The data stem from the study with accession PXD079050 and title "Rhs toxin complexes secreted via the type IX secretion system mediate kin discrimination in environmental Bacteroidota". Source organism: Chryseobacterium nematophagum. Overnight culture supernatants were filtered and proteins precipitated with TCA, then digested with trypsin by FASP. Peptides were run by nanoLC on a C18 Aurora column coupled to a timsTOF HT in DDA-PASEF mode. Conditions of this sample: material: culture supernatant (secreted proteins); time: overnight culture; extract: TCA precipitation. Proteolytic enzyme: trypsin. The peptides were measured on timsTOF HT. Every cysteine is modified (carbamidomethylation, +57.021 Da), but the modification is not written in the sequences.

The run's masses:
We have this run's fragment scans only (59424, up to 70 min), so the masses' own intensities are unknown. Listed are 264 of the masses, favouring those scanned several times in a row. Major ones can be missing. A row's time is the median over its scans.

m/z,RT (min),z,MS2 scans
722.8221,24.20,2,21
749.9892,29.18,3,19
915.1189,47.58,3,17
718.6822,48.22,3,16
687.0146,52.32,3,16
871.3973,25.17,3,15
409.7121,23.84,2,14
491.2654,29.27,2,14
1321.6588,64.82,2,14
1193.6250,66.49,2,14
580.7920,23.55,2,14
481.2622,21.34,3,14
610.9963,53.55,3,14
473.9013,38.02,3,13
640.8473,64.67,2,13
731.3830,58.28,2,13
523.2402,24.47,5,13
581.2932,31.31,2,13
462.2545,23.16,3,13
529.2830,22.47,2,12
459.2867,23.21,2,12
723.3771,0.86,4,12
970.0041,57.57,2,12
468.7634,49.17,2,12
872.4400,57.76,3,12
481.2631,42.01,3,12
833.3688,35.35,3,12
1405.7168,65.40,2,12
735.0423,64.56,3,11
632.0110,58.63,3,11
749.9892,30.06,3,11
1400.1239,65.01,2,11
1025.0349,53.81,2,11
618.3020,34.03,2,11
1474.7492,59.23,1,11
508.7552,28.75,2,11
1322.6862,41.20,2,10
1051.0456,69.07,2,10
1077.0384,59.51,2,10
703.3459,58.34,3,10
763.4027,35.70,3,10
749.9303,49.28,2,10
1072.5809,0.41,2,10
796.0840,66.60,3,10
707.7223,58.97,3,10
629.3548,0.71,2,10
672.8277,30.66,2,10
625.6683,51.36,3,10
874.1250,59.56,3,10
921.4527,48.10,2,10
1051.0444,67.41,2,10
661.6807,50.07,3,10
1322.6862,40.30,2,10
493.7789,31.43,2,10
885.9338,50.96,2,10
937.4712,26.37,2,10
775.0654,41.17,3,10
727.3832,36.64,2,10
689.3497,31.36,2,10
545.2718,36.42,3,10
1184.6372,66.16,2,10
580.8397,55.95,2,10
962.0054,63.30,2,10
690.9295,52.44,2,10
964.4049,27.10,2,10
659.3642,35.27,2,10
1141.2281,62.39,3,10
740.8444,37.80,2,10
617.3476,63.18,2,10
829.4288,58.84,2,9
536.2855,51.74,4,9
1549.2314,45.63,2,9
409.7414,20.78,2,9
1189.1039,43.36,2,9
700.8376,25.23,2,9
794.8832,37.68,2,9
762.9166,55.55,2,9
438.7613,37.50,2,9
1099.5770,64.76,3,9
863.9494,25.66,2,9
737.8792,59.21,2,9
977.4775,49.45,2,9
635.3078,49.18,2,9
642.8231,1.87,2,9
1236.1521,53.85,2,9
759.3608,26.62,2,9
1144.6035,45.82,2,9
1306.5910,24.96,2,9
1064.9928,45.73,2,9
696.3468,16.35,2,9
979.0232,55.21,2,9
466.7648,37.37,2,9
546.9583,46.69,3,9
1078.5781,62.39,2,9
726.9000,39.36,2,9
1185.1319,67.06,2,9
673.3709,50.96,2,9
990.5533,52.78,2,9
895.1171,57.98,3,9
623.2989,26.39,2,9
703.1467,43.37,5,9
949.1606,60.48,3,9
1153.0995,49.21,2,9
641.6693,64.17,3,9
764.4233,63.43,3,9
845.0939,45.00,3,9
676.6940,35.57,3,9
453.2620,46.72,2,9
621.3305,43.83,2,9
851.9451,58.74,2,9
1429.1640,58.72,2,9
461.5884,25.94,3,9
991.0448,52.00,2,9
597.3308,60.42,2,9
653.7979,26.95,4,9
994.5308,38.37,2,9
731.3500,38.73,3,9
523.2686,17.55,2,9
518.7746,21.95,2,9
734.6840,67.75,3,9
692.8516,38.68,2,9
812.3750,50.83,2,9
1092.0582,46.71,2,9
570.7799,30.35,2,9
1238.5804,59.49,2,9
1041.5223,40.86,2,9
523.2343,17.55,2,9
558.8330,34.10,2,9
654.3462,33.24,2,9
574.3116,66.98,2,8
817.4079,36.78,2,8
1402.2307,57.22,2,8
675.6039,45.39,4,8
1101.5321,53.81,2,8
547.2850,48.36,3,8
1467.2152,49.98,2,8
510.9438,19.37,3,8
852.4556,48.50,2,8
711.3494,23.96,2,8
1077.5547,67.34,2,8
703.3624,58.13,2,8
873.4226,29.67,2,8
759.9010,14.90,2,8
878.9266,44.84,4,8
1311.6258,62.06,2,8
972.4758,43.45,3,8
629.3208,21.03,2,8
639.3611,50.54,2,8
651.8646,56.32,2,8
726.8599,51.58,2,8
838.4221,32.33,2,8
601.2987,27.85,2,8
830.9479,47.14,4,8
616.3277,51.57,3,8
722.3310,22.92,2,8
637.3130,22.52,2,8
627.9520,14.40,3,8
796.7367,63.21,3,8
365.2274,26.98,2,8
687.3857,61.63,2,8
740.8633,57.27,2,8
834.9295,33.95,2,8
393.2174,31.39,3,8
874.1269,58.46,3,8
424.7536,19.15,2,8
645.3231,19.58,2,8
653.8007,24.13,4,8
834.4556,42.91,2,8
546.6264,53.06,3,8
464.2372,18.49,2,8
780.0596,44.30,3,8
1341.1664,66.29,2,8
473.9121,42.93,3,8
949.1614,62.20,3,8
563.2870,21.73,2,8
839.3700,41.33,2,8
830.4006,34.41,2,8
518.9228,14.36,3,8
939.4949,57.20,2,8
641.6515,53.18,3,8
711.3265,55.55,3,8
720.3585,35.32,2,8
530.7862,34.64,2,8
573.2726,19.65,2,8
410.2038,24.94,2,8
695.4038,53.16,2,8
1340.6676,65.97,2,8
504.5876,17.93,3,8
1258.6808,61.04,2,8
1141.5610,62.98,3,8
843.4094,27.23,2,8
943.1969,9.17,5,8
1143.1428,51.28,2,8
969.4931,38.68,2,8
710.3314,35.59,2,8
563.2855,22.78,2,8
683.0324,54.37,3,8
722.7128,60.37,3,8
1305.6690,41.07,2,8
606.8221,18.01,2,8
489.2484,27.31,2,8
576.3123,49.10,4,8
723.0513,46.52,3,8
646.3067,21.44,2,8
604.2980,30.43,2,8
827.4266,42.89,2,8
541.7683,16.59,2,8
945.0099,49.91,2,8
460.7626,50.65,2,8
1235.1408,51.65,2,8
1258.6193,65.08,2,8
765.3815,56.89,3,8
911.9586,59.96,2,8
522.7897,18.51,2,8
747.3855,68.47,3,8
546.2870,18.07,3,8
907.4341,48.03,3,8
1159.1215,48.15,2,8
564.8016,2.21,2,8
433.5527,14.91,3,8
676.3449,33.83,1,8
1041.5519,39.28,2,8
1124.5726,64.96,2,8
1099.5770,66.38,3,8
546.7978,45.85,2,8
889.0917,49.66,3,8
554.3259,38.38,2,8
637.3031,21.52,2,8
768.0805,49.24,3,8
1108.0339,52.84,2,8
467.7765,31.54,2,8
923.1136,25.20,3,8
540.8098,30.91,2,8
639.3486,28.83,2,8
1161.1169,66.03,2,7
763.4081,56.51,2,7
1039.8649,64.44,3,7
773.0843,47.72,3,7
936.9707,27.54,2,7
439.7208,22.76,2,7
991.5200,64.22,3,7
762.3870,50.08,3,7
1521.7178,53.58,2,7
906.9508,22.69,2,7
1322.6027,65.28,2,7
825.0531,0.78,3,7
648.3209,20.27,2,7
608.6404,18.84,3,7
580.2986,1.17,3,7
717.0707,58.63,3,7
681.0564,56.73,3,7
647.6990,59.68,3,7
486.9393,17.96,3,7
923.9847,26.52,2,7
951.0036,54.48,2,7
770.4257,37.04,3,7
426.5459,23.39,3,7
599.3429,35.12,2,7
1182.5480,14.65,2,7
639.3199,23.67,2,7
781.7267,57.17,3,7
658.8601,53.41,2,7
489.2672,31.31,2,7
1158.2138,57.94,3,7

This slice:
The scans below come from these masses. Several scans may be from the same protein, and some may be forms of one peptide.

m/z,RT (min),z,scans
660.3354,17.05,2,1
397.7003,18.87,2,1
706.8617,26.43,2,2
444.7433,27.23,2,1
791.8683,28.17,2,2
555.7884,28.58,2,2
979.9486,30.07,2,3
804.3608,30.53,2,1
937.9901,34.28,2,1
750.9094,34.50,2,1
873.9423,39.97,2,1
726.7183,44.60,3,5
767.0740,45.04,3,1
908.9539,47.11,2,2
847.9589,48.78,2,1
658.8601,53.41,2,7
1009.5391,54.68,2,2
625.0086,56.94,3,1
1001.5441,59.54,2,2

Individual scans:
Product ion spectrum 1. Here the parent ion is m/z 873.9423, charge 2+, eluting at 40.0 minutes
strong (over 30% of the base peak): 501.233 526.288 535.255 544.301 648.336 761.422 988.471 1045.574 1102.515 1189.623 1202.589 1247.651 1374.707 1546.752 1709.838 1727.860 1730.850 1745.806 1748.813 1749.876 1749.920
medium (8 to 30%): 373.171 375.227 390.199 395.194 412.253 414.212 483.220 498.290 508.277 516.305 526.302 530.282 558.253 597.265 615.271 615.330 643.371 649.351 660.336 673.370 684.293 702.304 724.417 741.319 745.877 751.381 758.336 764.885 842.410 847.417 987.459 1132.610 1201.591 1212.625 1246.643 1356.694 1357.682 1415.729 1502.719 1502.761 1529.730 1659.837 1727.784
Possible identities:
1) SLGDQGGSGNLIICEVK (very high)
Protein: Flavin reductase family protein (D1631_15145, A0A3M7TJH5)
Peaks accounted for: 373.171 -> b4 | 375.227 -> y3 | 483.220 -> b5-H2O | 501.233 -> b5 | 535.255 -> y4 | 558.253 -> b6 | 597.265 -> b7-H2O | 615.271 -> b7 | 648.336 -> y5 | 684.293 -> b8-H2O | 702.304 -> b8 | 741.319 -> b9-H2O | 761.422 -> y6 | 1045.574 -> y9 | 1132.610 -> y10 | 1189.623 -> y11 | 1212.625 -> b13 | 1246.643 -> y12 | 1356.694 -> y13-H2O | 1357.682 -> y13-NH3 | 1374.707 -> y13 | 1529.730 -> y15-NH3 | 1546.752 -> y15 | 1659.837 -> y16
Probable second peptide in the scan: ELSTIVNGEEFNPAPK (2+), giving 412.253 -> y4 | 526.302 -> y5 | 544.301 -> b5 | 643.371 -> b6 | 673.370 -> y6 | 988.471 -> y9 | 1102.515 -> y10 | 1201.591 -> y11

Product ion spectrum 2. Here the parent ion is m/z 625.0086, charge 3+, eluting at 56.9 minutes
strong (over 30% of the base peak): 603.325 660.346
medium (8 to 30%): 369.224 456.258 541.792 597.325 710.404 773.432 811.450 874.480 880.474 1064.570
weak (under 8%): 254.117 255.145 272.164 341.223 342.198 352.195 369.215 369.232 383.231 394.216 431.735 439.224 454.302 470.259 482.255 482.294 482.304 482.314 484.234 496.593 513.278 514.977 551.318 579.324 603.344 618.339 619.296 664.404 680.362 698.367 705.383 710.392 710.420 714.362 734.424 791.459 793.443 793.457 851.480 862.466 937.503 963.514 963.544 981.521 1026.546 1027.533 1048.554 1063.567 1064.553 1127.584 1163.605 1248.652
Possible identities:
1) PSAILDLTSTTLGFSPPR (very high)
Protein: Fibrobacter succinogenes major paralogous domain-containing protein (D1632_06880, A0A3M7LBJ6)
Peaks accounted for: 255.145 -> y2-NH3 | 352.195 -> y3-NH3 | 369.215 -> b4 | 369.224 -> y3 | 439.224 -> y4-NH3 | 454.302 -> a5 | 456.258 -> y4 | 482.294 -> b5 | 597.325 -> b6 | 603.325 -> y5 | 660.346 -> y6 | 710.404 -> b7 | 773.432 -> y7 | 793.443 -> b8-H2O | 811.450 -> b8 | 874.480 -> y8 | 880.474 -> b9-H2O | 981.521 -> b10-H2O | 1163.605 -> y11

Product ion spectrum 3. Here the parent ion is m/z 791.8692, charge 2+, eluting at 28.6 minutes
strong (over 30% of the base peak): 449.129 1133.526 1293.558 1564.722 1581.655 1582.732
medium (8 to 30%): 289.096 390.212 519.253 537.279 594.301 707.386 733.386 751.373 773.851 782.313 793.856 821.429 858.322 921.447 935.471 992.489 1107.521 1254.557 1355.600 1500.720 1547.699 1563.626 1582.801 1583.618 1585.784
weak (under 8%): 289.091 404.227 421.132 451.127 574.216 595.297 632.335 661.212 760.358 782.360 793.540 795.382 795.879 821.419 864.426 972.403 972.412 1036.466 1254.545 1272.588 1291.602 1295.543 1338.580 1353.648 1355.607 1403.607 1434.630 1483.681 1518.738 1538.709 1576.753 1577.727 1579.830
Possible identities:
1) QVTM[+15.9949]DGNNLGFTGGR (very high)
Protein: Fibrobacter succinogenes major paralogous domain-containing protein (D1632_06880, A0A3M7LBJ6)
Peaks accounted for: 390.212 -> y4 | 537.279 -> y5 | 574.216 -> b5-NH3 | 594.301 -> y6 | 707.386 -> y7 | 821.429 -> y8 | 935.471 -> y9 | 972.412 -> b9-NH3 | 992.489 -> y10 | 1107.521 -> y11 | 1254.557 -> y12 | 1291.602 -> y13-CH4SO | 1338.580 -> y13-NH3 | 1355.600 -> y13 | 1582.732 -> parent

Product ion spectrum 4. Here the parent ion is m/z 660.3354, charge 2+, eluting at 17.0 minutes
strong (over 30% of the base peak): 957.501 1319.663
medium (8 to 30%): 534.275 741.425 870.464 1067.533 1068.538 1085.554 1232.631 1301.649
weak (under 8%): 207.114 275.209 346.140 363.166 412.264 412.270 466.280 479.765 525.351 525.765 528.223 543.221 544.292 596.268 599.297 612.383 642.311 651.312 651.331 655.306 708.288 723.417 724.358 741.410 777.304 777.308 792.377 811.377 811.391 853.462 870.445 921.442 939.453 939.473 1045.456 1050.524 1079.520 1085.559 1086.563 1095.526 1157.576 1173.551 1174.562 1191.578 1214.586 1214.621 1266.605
Possible identities:
1) SFQSEESIHKK (very high)
Protein: Flavin reductase family protein (D1631_15145, A0A3M7TJH5)
Peaks accounted for: 207.114 -> a2 | 275.209 -> y2 | 346.140 -> b3-NH3 | 363.166 -> b3 | 412.264 -> y3 | 466.280 -> internal SIHK | 525.351 -> y4 | 534.275 -> y9-H2O^2+ | 612.383 -> y5 | 651.331 -> parent-H2O^2+ | 708.288 -> b6 | 723.417 -> y6-H2O | 741.425 -> y6 | 777.304 -> b7-H2O | 870.464 -> y7 | 957.501 -> y8 | 1045.456 -> b9 | 1068.538 -> y9-NH3 | 1085.559 -> y9 | 1086.563 -> y9 isotope | 1173.551 -> b10 | 1174.562 -> b10 isotope | 1214.621 -> y10-H2O | 1232.631 -> y10 | 1319.663 -> parent

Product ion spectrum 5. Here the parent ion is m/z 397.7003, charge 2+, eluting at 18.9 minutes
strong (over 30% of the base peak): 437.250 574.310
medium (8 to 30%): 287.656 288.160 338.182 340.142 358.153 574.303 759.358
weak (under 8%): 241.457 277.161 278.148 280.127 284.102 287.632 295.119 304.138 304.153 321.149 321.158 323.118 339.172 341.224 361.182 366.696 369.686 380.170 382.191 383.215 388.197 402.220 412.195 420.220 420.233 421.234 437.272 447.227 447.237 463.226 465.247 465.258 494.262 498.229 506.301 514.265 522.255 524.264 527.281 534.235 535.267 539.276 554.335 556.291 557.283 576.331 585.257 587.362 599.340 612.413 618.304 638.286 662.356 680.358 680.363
Possible identities: no reliable match

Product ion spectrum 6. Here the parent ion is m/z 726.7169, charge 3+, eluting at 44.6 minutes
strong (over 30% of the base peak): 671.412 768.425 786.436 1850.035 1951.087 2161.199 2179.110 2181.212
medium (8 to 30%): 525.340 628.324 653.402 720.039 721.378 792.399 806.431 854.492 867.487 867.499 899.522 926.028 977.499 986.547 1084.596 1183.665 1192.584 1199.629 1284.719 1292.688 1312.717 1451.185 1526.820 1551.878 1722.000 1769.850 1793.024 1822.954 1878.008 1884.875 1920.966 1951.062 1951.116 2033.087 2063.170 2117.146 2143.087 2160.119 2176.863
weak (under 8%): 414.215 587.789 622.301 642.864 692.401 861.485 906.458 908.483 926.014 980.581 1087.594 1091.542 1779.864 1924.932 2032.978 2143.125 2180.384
Possible identities:
1) NWLAHNLGANTSLDPNTLVK (very high)
Protein: Fibrobacter succinogenes major paralogous domain-containing protein (D1632_06880, A0A3M7LBJ6)
Peaks accounted for: 414.215 -> b3 | 587.789 -> b11-H2O^2+ | 622.301 -> b5 | 628.324 -> y12-NH3^2+ | 653.402 -> y6-H2O | 671.412 -> y6 | 768.425 -> y7-H2O | 786.436 -> y7 | 899.522 -> y8 | 906.458 -> b8 | 977.499 -> b9 | 986.547 -> y9 | 1087.594 -> y10 | 1091.542 -> b10 | 1192.584 -> b11 | 1878.008 -> y18
Probable second peptide in the scan: DLTGAGLKEAKDIVDGAPAPIK (3+), giving 525.340 -> y5 | 867.499 -> y9 | 980.581 -> y10 | 1084.596 -> b11 | 1199.629 -> b12 | 1312.717 -> b13 | 1551.878 -> y15 | 1793.024 -> y18 | 1822.954 -> b19 | 1850.035 -> y19 | 1951.087 -> y20 | 2033.087 -> b21

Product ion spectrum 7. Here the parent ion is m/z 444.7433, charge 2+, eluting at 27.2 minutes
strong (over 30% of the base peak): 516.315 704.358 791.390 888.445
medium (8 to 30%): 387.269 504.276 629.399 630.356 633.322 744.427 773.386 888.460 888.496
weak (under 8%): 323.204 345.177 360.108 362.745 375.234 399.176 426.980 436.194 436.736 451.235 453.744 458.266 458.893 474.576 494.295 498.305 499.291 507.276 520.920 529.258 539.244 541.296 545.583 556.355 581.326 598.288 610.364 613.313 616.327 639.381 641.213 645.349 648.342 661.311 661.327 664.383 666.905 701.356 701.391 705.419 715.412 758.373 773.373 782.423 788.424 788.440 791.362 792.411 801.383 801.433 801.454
Possible identities:
1) SGDIEVIR (very high)
Protein: Uncharacterized protein (D1632_04405, A0A3M7LD27)
Peaks accounted for: 387.269 -> y3 | 498.305 -> y4-H2O | 499.291 -> y4-NH3 | 516.315 -> y4 | 629.399 -> y5 | 744.427 -> y6 | 801.454 -> y7

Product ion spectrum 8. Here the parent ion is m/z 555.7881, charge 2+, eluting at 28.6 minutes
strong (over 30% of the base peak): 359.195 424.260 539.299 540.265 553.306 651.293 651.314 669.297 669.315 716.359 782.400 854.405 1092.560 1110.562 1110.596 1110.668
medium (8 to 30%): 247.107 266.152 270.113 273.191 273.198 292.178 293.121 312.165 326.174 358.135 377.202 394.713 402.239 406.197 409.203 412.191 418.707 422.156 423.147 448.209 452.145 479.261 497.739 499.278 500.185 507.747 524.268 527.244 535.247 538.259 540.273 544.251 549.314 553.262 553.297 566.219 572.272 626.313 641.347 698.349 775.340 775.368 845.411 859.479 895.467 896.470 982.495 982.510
Possible identities:
1) QSIIEYETK (very high)
Protein: Cytidine deaminase (D1631_07635, A0A3M7LB45)
Peaks accounted for: 359.195 -> y3-H2O | 377.202 -> y3 | 406.197 -> internal IEY | 422.156 -> internal EYE | 424.260 -> b4-H2O | 540.265 -> y4 | 553.297 -> b5-H2O | 651.293 -> y5-H2O | 669.315 -> y5 | 716.359 -> b6-H2O | 782.400 -> y6 | 845.411 -> b7-H2O | 895.467 -> y7 | 982.510 -> y8 | 1110.562 -> parent

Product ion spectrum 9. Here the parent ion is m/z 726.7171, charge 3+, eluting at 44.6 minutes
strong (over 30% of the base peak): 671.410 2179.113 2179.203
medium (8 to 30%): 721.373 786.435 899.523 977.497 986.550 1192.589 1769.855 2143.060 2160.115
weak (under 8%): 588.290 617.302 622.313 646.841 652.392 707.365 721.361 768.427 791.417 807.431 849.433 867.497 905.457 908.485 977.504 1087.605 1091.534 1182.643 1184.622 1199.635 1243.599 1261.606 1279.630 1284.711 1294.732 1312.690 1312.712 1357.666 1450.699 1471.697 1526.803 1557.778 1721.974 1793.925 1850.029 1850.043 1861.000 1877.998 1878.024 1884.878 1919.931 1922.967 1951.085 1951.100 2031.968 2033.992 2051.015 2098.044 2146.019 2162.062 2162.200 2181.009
The same precursor as scan 6 and at about the same time. Recurring here: that scan's b10, b11, y6, y7, y8, y9, y10 and y18.
Possible identities:
1) NWLAHNLGANTSLDPNTLVK (high)
Protein: Fibrobacter succinogenes major paralogous domain-containing protein (D1632_06880, A0A3M7LBJ6)
Peaks accounted for: 588.290 -> b11-NH3^2+ | 622.313 -> b5 | 671.410 -> y6 | 768.427 -> y7-H2O | 786.435 -> y7 | 849.433 -> b7 | 899.523 -> y8 | 977.497 -> b9 | 986.550 -> y9 | 1087.605 -> y10 | 1091.534 -> b10 | 1184.622 -> y11-NH3 | 1192.589 -> b11 | 1261.606 -> b12-H2O | 1279.630 -> b12 | 1312.690 -> y13-NH3 | 1861.000 -> y18-NH3 | 1877.998 -> y18
Probable second peptide in the scan: DLTGAGLKEAKDIVDGAPAPIK (3+), giving 867.497 -> y9 | 1199.635 -> b12 | 1294.732 -> y13 | 1312.712 -> b13 | 1526.803 -> b15 | 1721.974 -> y17 | 1850.043 -> y19 | 1951.085 -> y20

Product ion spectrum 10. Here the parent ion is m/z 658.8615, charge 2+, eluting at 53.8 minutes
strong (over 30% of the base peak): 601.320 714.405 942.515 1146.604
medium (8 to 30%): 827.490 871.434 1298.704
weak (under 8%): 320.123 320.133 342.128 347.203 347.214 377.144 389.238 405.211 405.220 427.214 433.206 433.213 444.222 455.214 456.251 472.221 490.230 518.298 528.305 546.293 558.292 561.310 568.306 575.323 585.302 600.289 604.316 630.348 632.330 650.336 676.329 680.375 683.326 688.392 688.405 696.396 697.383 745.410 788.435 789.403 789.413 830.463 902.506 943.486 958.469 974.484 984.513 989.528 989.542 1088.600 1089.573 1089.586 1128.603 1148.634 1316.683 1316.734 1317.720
Possible identities:
1) GIGFDLLPDEIK (very high)
Protein: Flavin reductase family protein (D1631_15145, A0A3M7TJH5)
Peaks accounted for: 320.123 -> internal GFD | 342.128 -> internal PDE | 389.238 -> y3 | 433.206 -> internal IGFD | 455.214 -> internal LPDE | 472.221 -> b5-H2O | 490.230 -> b5 | 585.302 -> b6-H2O | 601.320 -> y5 | 630.348 -> y11^2+ | 696.396 -> y6-H2O | 697.383 -> y6-NH3 | 714.405 -> y6 | 827.490 -> y7 | 942.515 -> y8 | 1089.586 -> y9 | 1128.603 -> y10-H2O | 1146.604 -> y10
Probable second peptide in the scan: DVISLLDSGELR (2+), giving 528.305 -> b5 | 676.329 -> y6 | 789.413 -> y7 | 989.528 -> y9

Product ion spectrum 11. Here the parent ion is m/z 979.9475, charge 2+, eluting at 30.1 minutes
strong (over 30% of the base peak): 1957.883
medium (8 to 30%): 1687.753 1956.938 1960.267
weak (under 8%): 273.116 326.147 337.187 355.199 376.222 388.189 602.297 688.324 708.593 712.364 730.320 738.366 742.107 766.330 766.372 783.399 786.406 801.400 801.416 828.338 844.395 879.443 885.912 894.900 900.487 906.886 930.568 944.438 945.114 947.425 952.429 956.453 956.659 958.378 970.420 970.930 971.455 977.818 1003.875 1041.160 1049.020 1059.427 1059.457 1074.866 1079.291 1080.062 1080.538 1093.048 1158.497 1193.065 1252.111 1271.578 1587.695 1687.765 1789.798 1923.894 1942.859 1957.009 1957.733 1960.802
Possible identities:
1) AVTTGGGGSIVTM[+15.9949]CMGSGATK (low)
2) AVTTGGGGSIVTMCM[+15.9949]GSGATK (low)
Protein: Fibrobacter succinogenes major paralogous domain-containing protein (D1632_06880, A0A3M7LBJ6)
Peaks accounted for under the best match: 355.199 -> b4-H2O | 376.222 -> y4 | 688.324 -> b9 | 783.399 -> b10-H2O | 801.416 -> b10 | 894.900 -> y19^2+ | 900.487 -> b11 | 944.438 -> y20^2+ | 958.378 -> y9 | 971.455 -> parent-NH3^2+ | 1059.427 -> y10 | 1158.497 -> y11 | 1271.578 -> y12 | 1687.753 -> y18

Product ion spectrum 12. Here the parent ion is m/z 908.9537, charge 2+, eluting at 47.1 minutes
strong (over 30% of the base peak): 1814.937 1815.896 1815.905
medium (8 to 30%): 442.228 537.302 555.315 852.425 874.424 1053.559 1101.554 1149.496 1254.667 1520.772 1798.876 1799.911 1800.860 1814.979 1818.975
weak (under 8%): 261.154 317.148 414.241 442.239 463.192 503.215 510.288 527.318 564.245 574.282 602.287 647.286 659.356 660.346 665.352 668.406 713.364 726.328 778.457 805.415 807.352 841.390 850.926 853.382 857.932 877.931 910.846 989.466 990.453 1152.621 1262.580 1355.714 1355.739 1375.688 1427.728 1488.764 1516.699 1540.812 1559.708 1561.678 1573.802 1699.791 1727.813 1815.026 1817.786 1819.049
Possible identities:
1) AQELLLCNNIDEAWK (high)
Protein: Flavin reductase family protein (D1631_15145, A0A3M7TJH5)
Peaks accounted for: 442.228 -> b4 | 527.318 -> a5 | 537.302 -> b5-H2O | 555.315 -> b5 | 668.406 -> b6 | 989.466 -> y8 | 1149.496 -> y9 | 1262.580 -> y10 | 1375.688 -> y11 | 1488.764 -> y12 | 1727.813 -> y14-H2O

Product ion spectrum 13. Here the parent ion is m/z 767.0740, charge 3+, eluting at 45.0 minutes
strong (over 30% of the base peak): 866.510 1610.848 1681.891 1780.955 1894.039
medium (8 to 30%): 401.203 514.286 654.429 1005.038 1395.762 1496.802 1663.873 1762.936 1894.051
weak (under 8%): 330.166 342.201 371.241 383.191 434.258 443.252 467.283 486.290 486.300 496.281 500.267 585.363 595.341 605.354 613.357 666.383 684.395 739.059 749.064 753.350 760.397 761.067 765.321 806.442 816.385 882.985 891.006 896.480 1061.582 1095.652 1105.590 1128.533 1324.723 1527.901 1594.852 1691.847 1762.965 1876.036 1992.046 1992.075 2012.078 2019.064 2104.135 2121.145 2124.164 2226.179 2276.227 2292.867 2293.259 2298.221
Possible identities:
1) ATLDIMPKNTDGSTAEGLIVPR (low)
Protein: a variant or close relative of Fibrobacter succinogenes major paralogous domain-containing protein (D1632_06880, A0A3M7LBJ6), if the peptide is right
Peaks accounted for: 371.241 -> y3 | 383.191 -> b4-H2O | 401.203 -> b4 | 486.290 -> a5 | 496.281 -> b5-H2O | 514.286 -> b5 | 654.429 -> y6 | 761.067 -> parent-H2O^3+ | 1105.590 -> y21-H2O^2+

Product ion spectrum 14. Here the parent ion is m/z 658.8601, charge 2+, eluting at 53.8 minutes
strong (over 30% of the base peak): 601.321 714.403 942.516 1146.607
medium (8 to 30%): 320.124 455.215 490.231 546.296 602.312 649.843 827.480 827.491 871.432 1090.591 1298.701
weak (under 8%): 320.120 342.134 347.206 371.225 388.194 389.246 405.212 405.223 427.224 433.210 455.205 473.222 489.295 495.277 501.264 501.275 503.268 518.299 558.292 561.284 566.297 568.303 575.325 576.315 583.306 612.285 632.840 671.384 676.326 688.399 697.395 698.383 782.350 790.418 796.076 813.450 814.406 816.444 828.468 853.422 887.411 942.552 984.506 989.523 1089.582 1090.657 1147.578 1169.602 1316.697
The same precursor as scan 10 and at about the same time. Recurring here: that scan's b5, y3, y5, y6, y7, y8, y9 and y10.
Possible identities:
1) GIGFDLLPDEIK (very high)
Protein: Flavin reductase family protein (D1631_15145, A0A3M7TJH5)
Peaks accounted for: 320.124 -> internal GFD | 371.225 -> y3-H2O | 389.246 -> y3 | 433.210 -> internal IGFD | 455.215 -> internal LPDE | 490.231 -> b5 | 583.306 -> y5-H2O | 601.321 -> y5 | 698.383 -> b7-H2O | 714.403 -> y6 | 813.450 -> b8 | 827.491 -> y7 | 942.516 -> y8 | 1089.582 -> y9 | 1090.591 -> y9 isotope | 1146.607 -> y10

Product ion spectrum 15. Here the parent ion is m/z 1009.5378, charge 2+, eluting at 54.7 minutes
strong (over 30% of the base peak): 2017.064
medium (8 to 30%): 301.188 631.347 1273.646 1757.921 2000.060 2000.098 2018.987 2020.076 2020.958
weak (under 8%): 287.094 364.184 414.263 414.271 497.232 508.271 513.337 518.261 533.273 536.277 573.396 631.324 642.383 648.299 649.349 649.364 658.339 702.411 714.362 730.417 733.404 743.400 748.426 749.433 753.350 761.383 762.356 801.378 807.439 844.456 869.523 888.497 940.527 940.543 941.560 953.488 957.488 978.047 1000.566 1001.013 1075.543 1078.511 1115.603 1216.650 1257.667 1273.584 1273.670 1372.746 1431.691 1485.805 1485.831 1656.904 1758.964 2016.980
Possible identities:
1) IFTGNDLGM[+15.9949]LANIEVIPGK (low)
2) IFTGNDLGM[+15.9949]LANIEVLPGK (low)
Protein: Flavin reductase family protein (D1631_15145, A0A3M7TJH5)
Peaks accounted for under the best match: 301.188 -> y3 | 414.271 -> y4 | 513.337 -> y5 | 533.273 -> b5 | 642.383 -> y6 | 648.299 -> b6 | 743.400 -> y14^2+ | 761.383 -> b7 | 801.378 -> b8-NH3 | 869.523 -> y8 | 940.543 -> y9 | 1001.013 -> parent-NH3^2+ | 1078.511 -> b10 | 1257.667 -> y12 | 1485.805 -> y14 | 1757.921 -> y17

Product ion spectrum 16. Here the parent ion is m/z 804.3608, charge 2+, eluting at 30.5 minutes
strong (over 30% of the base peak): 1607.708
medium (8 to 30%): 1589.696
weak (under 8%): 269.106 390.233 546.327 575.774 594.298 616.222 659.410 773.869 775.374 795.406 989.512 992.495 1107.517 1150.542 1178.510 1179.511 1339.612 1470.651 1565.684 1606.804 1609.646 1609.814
Possible identities:
1) HMTMDGNNLGFTGGR (high)
Protein: a variant or close relative of Fibrobacter succinogenes major paralogous domain-containing protein (D1632_06880, A0A3M7LBJ6)
Peaks accounted for: 269.106 -> b2 | 594.298 -> y6 | 616.222 -> b5 | 992.495 -> y10 | 1107.517 -> y11 | 1339.612 -> y13 | 1470.651 -> y14 | 1607.708 -> parent

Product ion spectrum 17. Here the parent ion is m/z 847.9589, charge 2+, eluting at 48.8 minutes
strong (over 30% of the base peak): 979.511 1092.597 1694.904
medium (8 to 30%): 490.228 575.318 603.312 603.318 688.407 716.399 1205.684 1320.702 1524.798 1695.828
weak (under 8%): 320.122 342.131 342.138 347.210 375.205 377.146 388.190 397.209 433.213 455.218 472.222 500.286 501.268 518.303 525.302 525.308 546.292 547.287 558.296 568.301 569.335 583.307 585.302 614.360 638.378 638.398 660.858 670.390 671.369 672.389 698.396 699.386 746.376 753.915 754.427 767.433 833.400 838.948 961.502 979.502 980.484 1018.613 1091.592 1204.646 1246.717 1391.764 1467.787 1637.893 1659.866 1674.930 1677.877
Against scan 10, this peptide measures about 378.19 Da heavier. Shared peaks include scan 10's b5. Moved by the same mass: scan 10's y3 to 767.433 (y6 here), y5 to 979.511 (y8 here), y6 to 1092.597 (y9 here), y7 to 1205.684 (y10 here), y8 to 1320.702 (y11 here).
Possible identities:
1) GIGFDLLPDEIKYSK (very high)
Protein: Flavin reductase family protein (D1631_15145, A0A3M7TJH5)
Peaks accounted for: 320.122 -> internal GFD | 342.131 -> internal PDE | 347.210 -> a4 | 375.205 -> b4 | 397.209 -> y3 | 433.213 -> y7-NH3^2+ | 455.218 -> internal LPDE | 472.222 -> b5-H2O | 490.228 -> b5 | 525.302 -> y4 | 575.318 -> a6 | 583.307 -> internal PDEIK | 585.302 -> b6-H2O | 603.312 -> b6 | 638.378 -> y5 | 660.858 -> y11^2+ | 688.407 -> a7 | 698.396 -> b7-H2O | 716.399 -> b7 | 746.376 -> internal PDEIKY | 767.433 -> y6 | 838.948 -> parent-H2O^2+ | 961.502 -> y8-H2O | 979.511 -> y8 | 1092.597 -> y9 | 1205.684 -> y10 | 1320.702 -> y11 | 1467.787 -> y12 | 1524.798 -> y13 | 1637.893 -> y14 | 1694.904 -> parent

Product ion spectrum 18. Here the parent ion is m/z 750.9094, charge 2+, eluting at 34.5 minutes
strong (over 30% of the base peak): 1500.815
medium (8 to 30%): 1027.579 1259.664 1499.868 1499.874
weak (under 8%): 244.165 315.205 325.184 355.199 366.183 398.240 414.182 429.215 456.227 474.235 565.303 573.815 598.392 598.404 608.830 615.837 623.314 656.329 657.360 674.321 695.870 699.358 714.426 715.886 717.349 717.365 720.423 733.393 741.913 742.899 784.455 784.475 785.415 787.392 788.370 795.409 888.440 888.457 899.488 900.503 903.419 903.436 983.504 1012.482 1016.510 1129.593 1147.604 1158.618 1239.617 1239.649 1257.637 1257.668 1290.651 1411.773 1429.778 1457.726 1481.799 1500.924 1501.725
Possible identities:
1) AGLTMKDADLIQPK (very high)
Protein: Flavin reductase family protein (D1631_15145, A0A3M7TJH5)
Peaks accounted for: 244.165 -> y2 | 325.184 -> b4-H2O | 355.199 -> y3-NH3 | 456.227 -> b5-H2O | 474.235 -> b5 | 565.303 -> b11^2+ | 598.392 -> y5 | 699.358 -> b7-H2O | 717.365 -> b7 | 741.913 -> parent-H2O^2+ | 784.455 -> y7 | 899.488 -> y8 | 903.419 -> b9 | 1016.510 -> b10 | 1027.579 -> y9 | 1129.593 -> b11 | 1158.618 -> y10 | 1239.649 -> b12-H2O | 1257.637 -> b12 | 1259.664 -> y11 | 1411.773 -> y13-H2O | 1429.778 -> y13 | 1500.815 -> parent

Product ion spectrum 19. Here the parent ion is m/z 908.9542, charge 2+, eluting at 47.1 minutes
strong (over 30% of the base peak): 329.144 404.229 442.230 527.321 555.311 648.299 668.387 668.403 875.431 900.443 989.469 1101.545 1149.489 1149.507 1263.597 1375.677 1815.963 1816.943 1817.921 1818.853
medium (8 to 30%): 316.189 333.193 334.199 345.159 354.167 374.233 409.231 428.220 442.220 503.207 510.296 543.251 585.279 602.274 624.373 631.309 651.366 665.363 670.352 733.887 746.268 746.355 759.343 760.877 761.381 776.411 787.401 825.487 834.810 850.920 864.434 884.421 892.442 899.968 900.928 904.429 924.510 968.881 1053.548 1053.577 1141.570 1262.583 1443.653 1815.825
Same precursor as scan 12 and at about the same time. Recurring here: that scan's b4, b5, b6, y8, y9, y10 and y11.
Possible identities:
1) AQELLLCNNIDEAWK (very high)
Protein: Flavin reductase family protein (D1631_15145, A0A3M7TJH5)
Peaks accounted for: 329.144 -> b3 | 333.193 -> y2 | 404.229 -> y3 | 442.230 -> b4 | 527.321 -> a5 | 555.311 -> b5 | 648.299 -> y5 | 651.366 -> b6-NH3 | 668.403 -> b6 | 761.381 -> y6 | 864.434 -> y14-H2O^2+ | 875.431 -> y7 | 900.443 -> parent-NH3^2+ | 989.469 -> y8 | 1149.507 -> y9 | 1262.583 -> y10 | 1263.597 -> y10 isotope | 1375.677 -> y11

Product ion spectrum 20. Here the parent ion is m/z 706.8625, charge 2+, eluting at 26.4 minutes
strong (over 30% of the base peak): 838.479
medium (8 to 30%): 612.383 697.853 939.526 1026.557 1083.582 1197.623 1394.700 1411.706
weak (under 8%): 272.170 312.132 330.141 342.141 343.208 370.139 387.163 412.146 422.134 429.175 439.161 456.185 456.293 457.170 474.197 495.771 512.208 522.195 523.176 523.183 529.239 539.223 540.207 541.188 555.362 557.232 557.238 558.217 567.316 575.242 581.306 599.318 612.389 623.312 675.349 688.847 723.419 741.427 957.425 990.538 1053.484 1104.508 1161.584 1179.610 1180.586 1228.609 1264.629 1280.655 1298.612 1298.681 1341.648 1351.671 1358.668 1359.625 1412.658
Possible identities:
1) NTNGSTPEGVIAPR (very high)
Protein: Fibrobacter succinogenes major paralogous domain-containing protein (D1632_06880, A0A3M7LBJ6)
Peaks accounted for: 272.170 -> y2 | 312.132 -> b3-H2O | 330.141 -> b3 | 343.208 -> y3 | 370.139 -> b4-NH3 | 387.163 -> b4 | 456.185 -> b5-H2O | 456.293 -> y4 | 457.170 -> b5-NH3 | 474.197 -> b5 | 555.362 -> y5 | 557.232 -> b6-H2O | 558.217 -> b6-NH3 | 567.316 -> internal PEGVIA | 575.242 -> b6 | 599.318 -> y12^2+ | 612.383 -> y6 | 697.853 -> parent-H2O^2+ | 723.419 -> y7-H2O | 741.427 -> y7 | 838.479 -> y8 | 939.526 -> y9 | 957.425 -> b10 | 1026.557 -> y10 | 1053.484 -> b11-NH3 | 1083.582 -> y11 | 1179.610 -> y12-H2O | 1180.586 -> y12-NH3 | 1197.623 -> y12 | 1280.655 -> y13-H2O | 1298.681 -> y13

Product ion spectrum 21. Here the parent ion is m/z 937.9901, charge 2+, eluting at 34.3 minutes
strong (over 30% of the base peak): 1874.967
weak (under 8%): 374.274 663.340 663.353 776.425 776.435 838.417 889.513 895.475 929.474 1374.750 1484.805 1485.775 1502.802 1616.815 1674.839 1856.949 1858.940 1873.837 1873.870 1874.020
Relative to scan 1, this peptide measures about 128.10 Da heavier. Shifted by that mass: scan 1's y4 to 663.353 (y5 here), y5 to 776.435 (y6 here), y6 to 889.513 (y7 here), y12 to 1374.750 (y13 here), y13 to 1502.802 (y14 here).
Possible identities:
1) SLGDQGGSGNLIICEVKK (high)
Protein: Flavin reductase family protein (D1631_15145, A0A3M7TJH5)
Peaks accounted for: 374.274 -> y3 | 663.353 -> y5 | 776.435 -> y6 | 889.513 -> y7 | 929.474 -> parent-NH3^2+ | 1374.750 -> y13 | 1484.805 -> y14-H2O | 1485.775 -> y14-NH3 | 1502.802 -> y14 | 1674.839 -> y16 | 1874.967 -> parent

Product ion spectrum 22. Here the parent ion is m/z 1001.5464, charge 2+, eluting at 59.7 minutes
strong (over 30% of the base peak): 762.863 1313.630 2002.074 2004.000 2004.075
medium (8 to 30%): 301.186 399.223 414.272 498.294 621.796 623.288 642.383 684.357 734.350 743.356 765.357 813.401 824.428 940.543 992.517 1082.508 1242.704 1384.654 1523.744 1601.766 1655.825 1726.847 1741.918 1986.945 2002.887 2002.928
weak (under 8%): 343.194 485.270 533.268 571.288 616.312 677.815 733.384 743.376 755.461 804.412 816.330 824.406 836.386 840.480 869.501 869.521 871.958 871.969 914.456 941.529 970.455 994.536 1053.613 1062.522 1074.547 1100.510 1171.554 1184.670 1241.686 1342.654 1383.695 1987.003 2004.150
Possible identities:
1) IFTGNDLGMLANIEVIPGK (low)
2) IFTGNDLGMLANIEVLPGK (low)
Protein: Flavin reductase family protein (D1631_15145, A0A3M7TJH5)
Peaks accounted for under the best match: 301.186 -> y3 | 414.272 -> y4 | 533.268 -> b5 | 642.383 -> y6 | 743.376 -> b7-H2O | 755.461 -> y7 | 869.501 -> y8 | 940.543 -> y9 | 992.517 -> parent-H2O^2+ | 1053.613 -> y10 | 1062.522 -> b10 | 1184.670 -> y11 | 1241.686 -> y12 | 1741.918 -> y17

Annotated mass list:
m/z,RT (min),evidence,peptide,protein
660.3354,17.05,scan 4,SFQSEESIHKK,Flavin reductase family protein (A0A3M7TJH5)
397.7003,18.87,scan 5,unlabelled,-
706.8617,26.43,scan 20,NTNGSTPEGVIAPR,Fibrobacter succinogenes major paralogous domain-containing protein (A0A3M7LBJ6)
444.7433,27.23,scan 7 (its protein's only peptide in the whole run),SGDIEVIR,Uncharacterized protein (A0A3M7LD27) (rests on one peptide)
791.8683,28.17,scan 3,QVTM[+15.9949]DGNNLGFTGGR,Fibrobacter succinogenes major paralogous domain-containing protein (A0A3M7LBJ6)
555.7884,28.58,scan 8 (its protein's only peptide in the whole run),QSIIEYETK,Cytidine deaminase (A0A3M7LB45) (rests on one peptide)
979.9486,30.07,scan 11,AVTTGGGGSIVTM[+15.9949]CMGSGATK (site uncertain),Fibrobacter succinogenes major paralogous domain-containing protein (A0A3M7LBJ6)
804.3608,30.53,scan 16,HMTMDGNNLGFTGGR,a variant or close relative of Fibrobacter succinogenes major paralogous domain-containing protein (A0A3M7LBJ6)
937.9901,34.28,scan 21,SLGDQGGSGNLIICEVKK,Flavin reductase family protein (A0A3M7TJH5)
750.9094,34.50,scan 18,AGLTMKDADLIQPK,Flavin reductase family protein (A0A3M7TJH5)
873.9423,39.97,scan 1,SLGDQGGSGNLIICEVK,Flavin reductase family protein (A0A3M7TJH5)
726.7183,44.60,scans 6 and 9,NWLAHNLGANTSLDPNTLVK,Fibrobacter succinogenes major paralogous domain-containing protein (A0A3M7LBJ6)
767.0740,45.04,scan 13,ATLDIMPKNTDGSTAEGLIVPR (uncertain),"a variant or close relative of Fibrobacter succinogenes major paralogous domain-containing protein (A0A3M7LBJ6), if the peptide is right"
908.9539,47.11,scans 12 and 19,AQELLLCNNIDEAWK,Flavin reductase family protein (A0A3M7TJH5)
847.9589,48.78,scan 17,GIGFDLLPDEIKYSK,Flavin reductase family protein (A0A3M7TJH5)
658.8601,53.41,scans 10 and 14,GIGFDLLPDEIK,Flavin reductase family protein (A0A3M7TJH5)
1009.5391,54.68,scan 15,IFTGNDLGM[+15.9949]LANIEVIPGK (I or L uncertain),Flavin reductase family protein (A0A3M7TJH5)
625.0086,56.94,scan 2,PSAILDLTSTTLGFSPPR,Fibrobacter succinogenes major paralogous domain-containing protein (A0A3M7LBJ6)
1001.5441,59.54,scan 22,IFTGNDLGMLANIEVIPGK (I or L uncertain),Flavin reductase family protein (A0A3M7TJH5)

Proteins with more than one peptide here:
- Scans 1, 4, 10, 12, 14, 15, 17, 18, 19, 21 and 22: 8 peptides of Flavin reductase family protein (D1631_15145, A0A3M7TJH5). These scans cover residues 113-126, 144-161 and 210-269 of its 274 residues.
- Scans 2, 3, 6, 9, 11, 16 and 20: 6 peptides of Fibrobacter succinogenes major paralogous domain-containing protein (D1632_06880, A0A3M7LBJ6) or of its close relatives. Scan 13 may belong here too.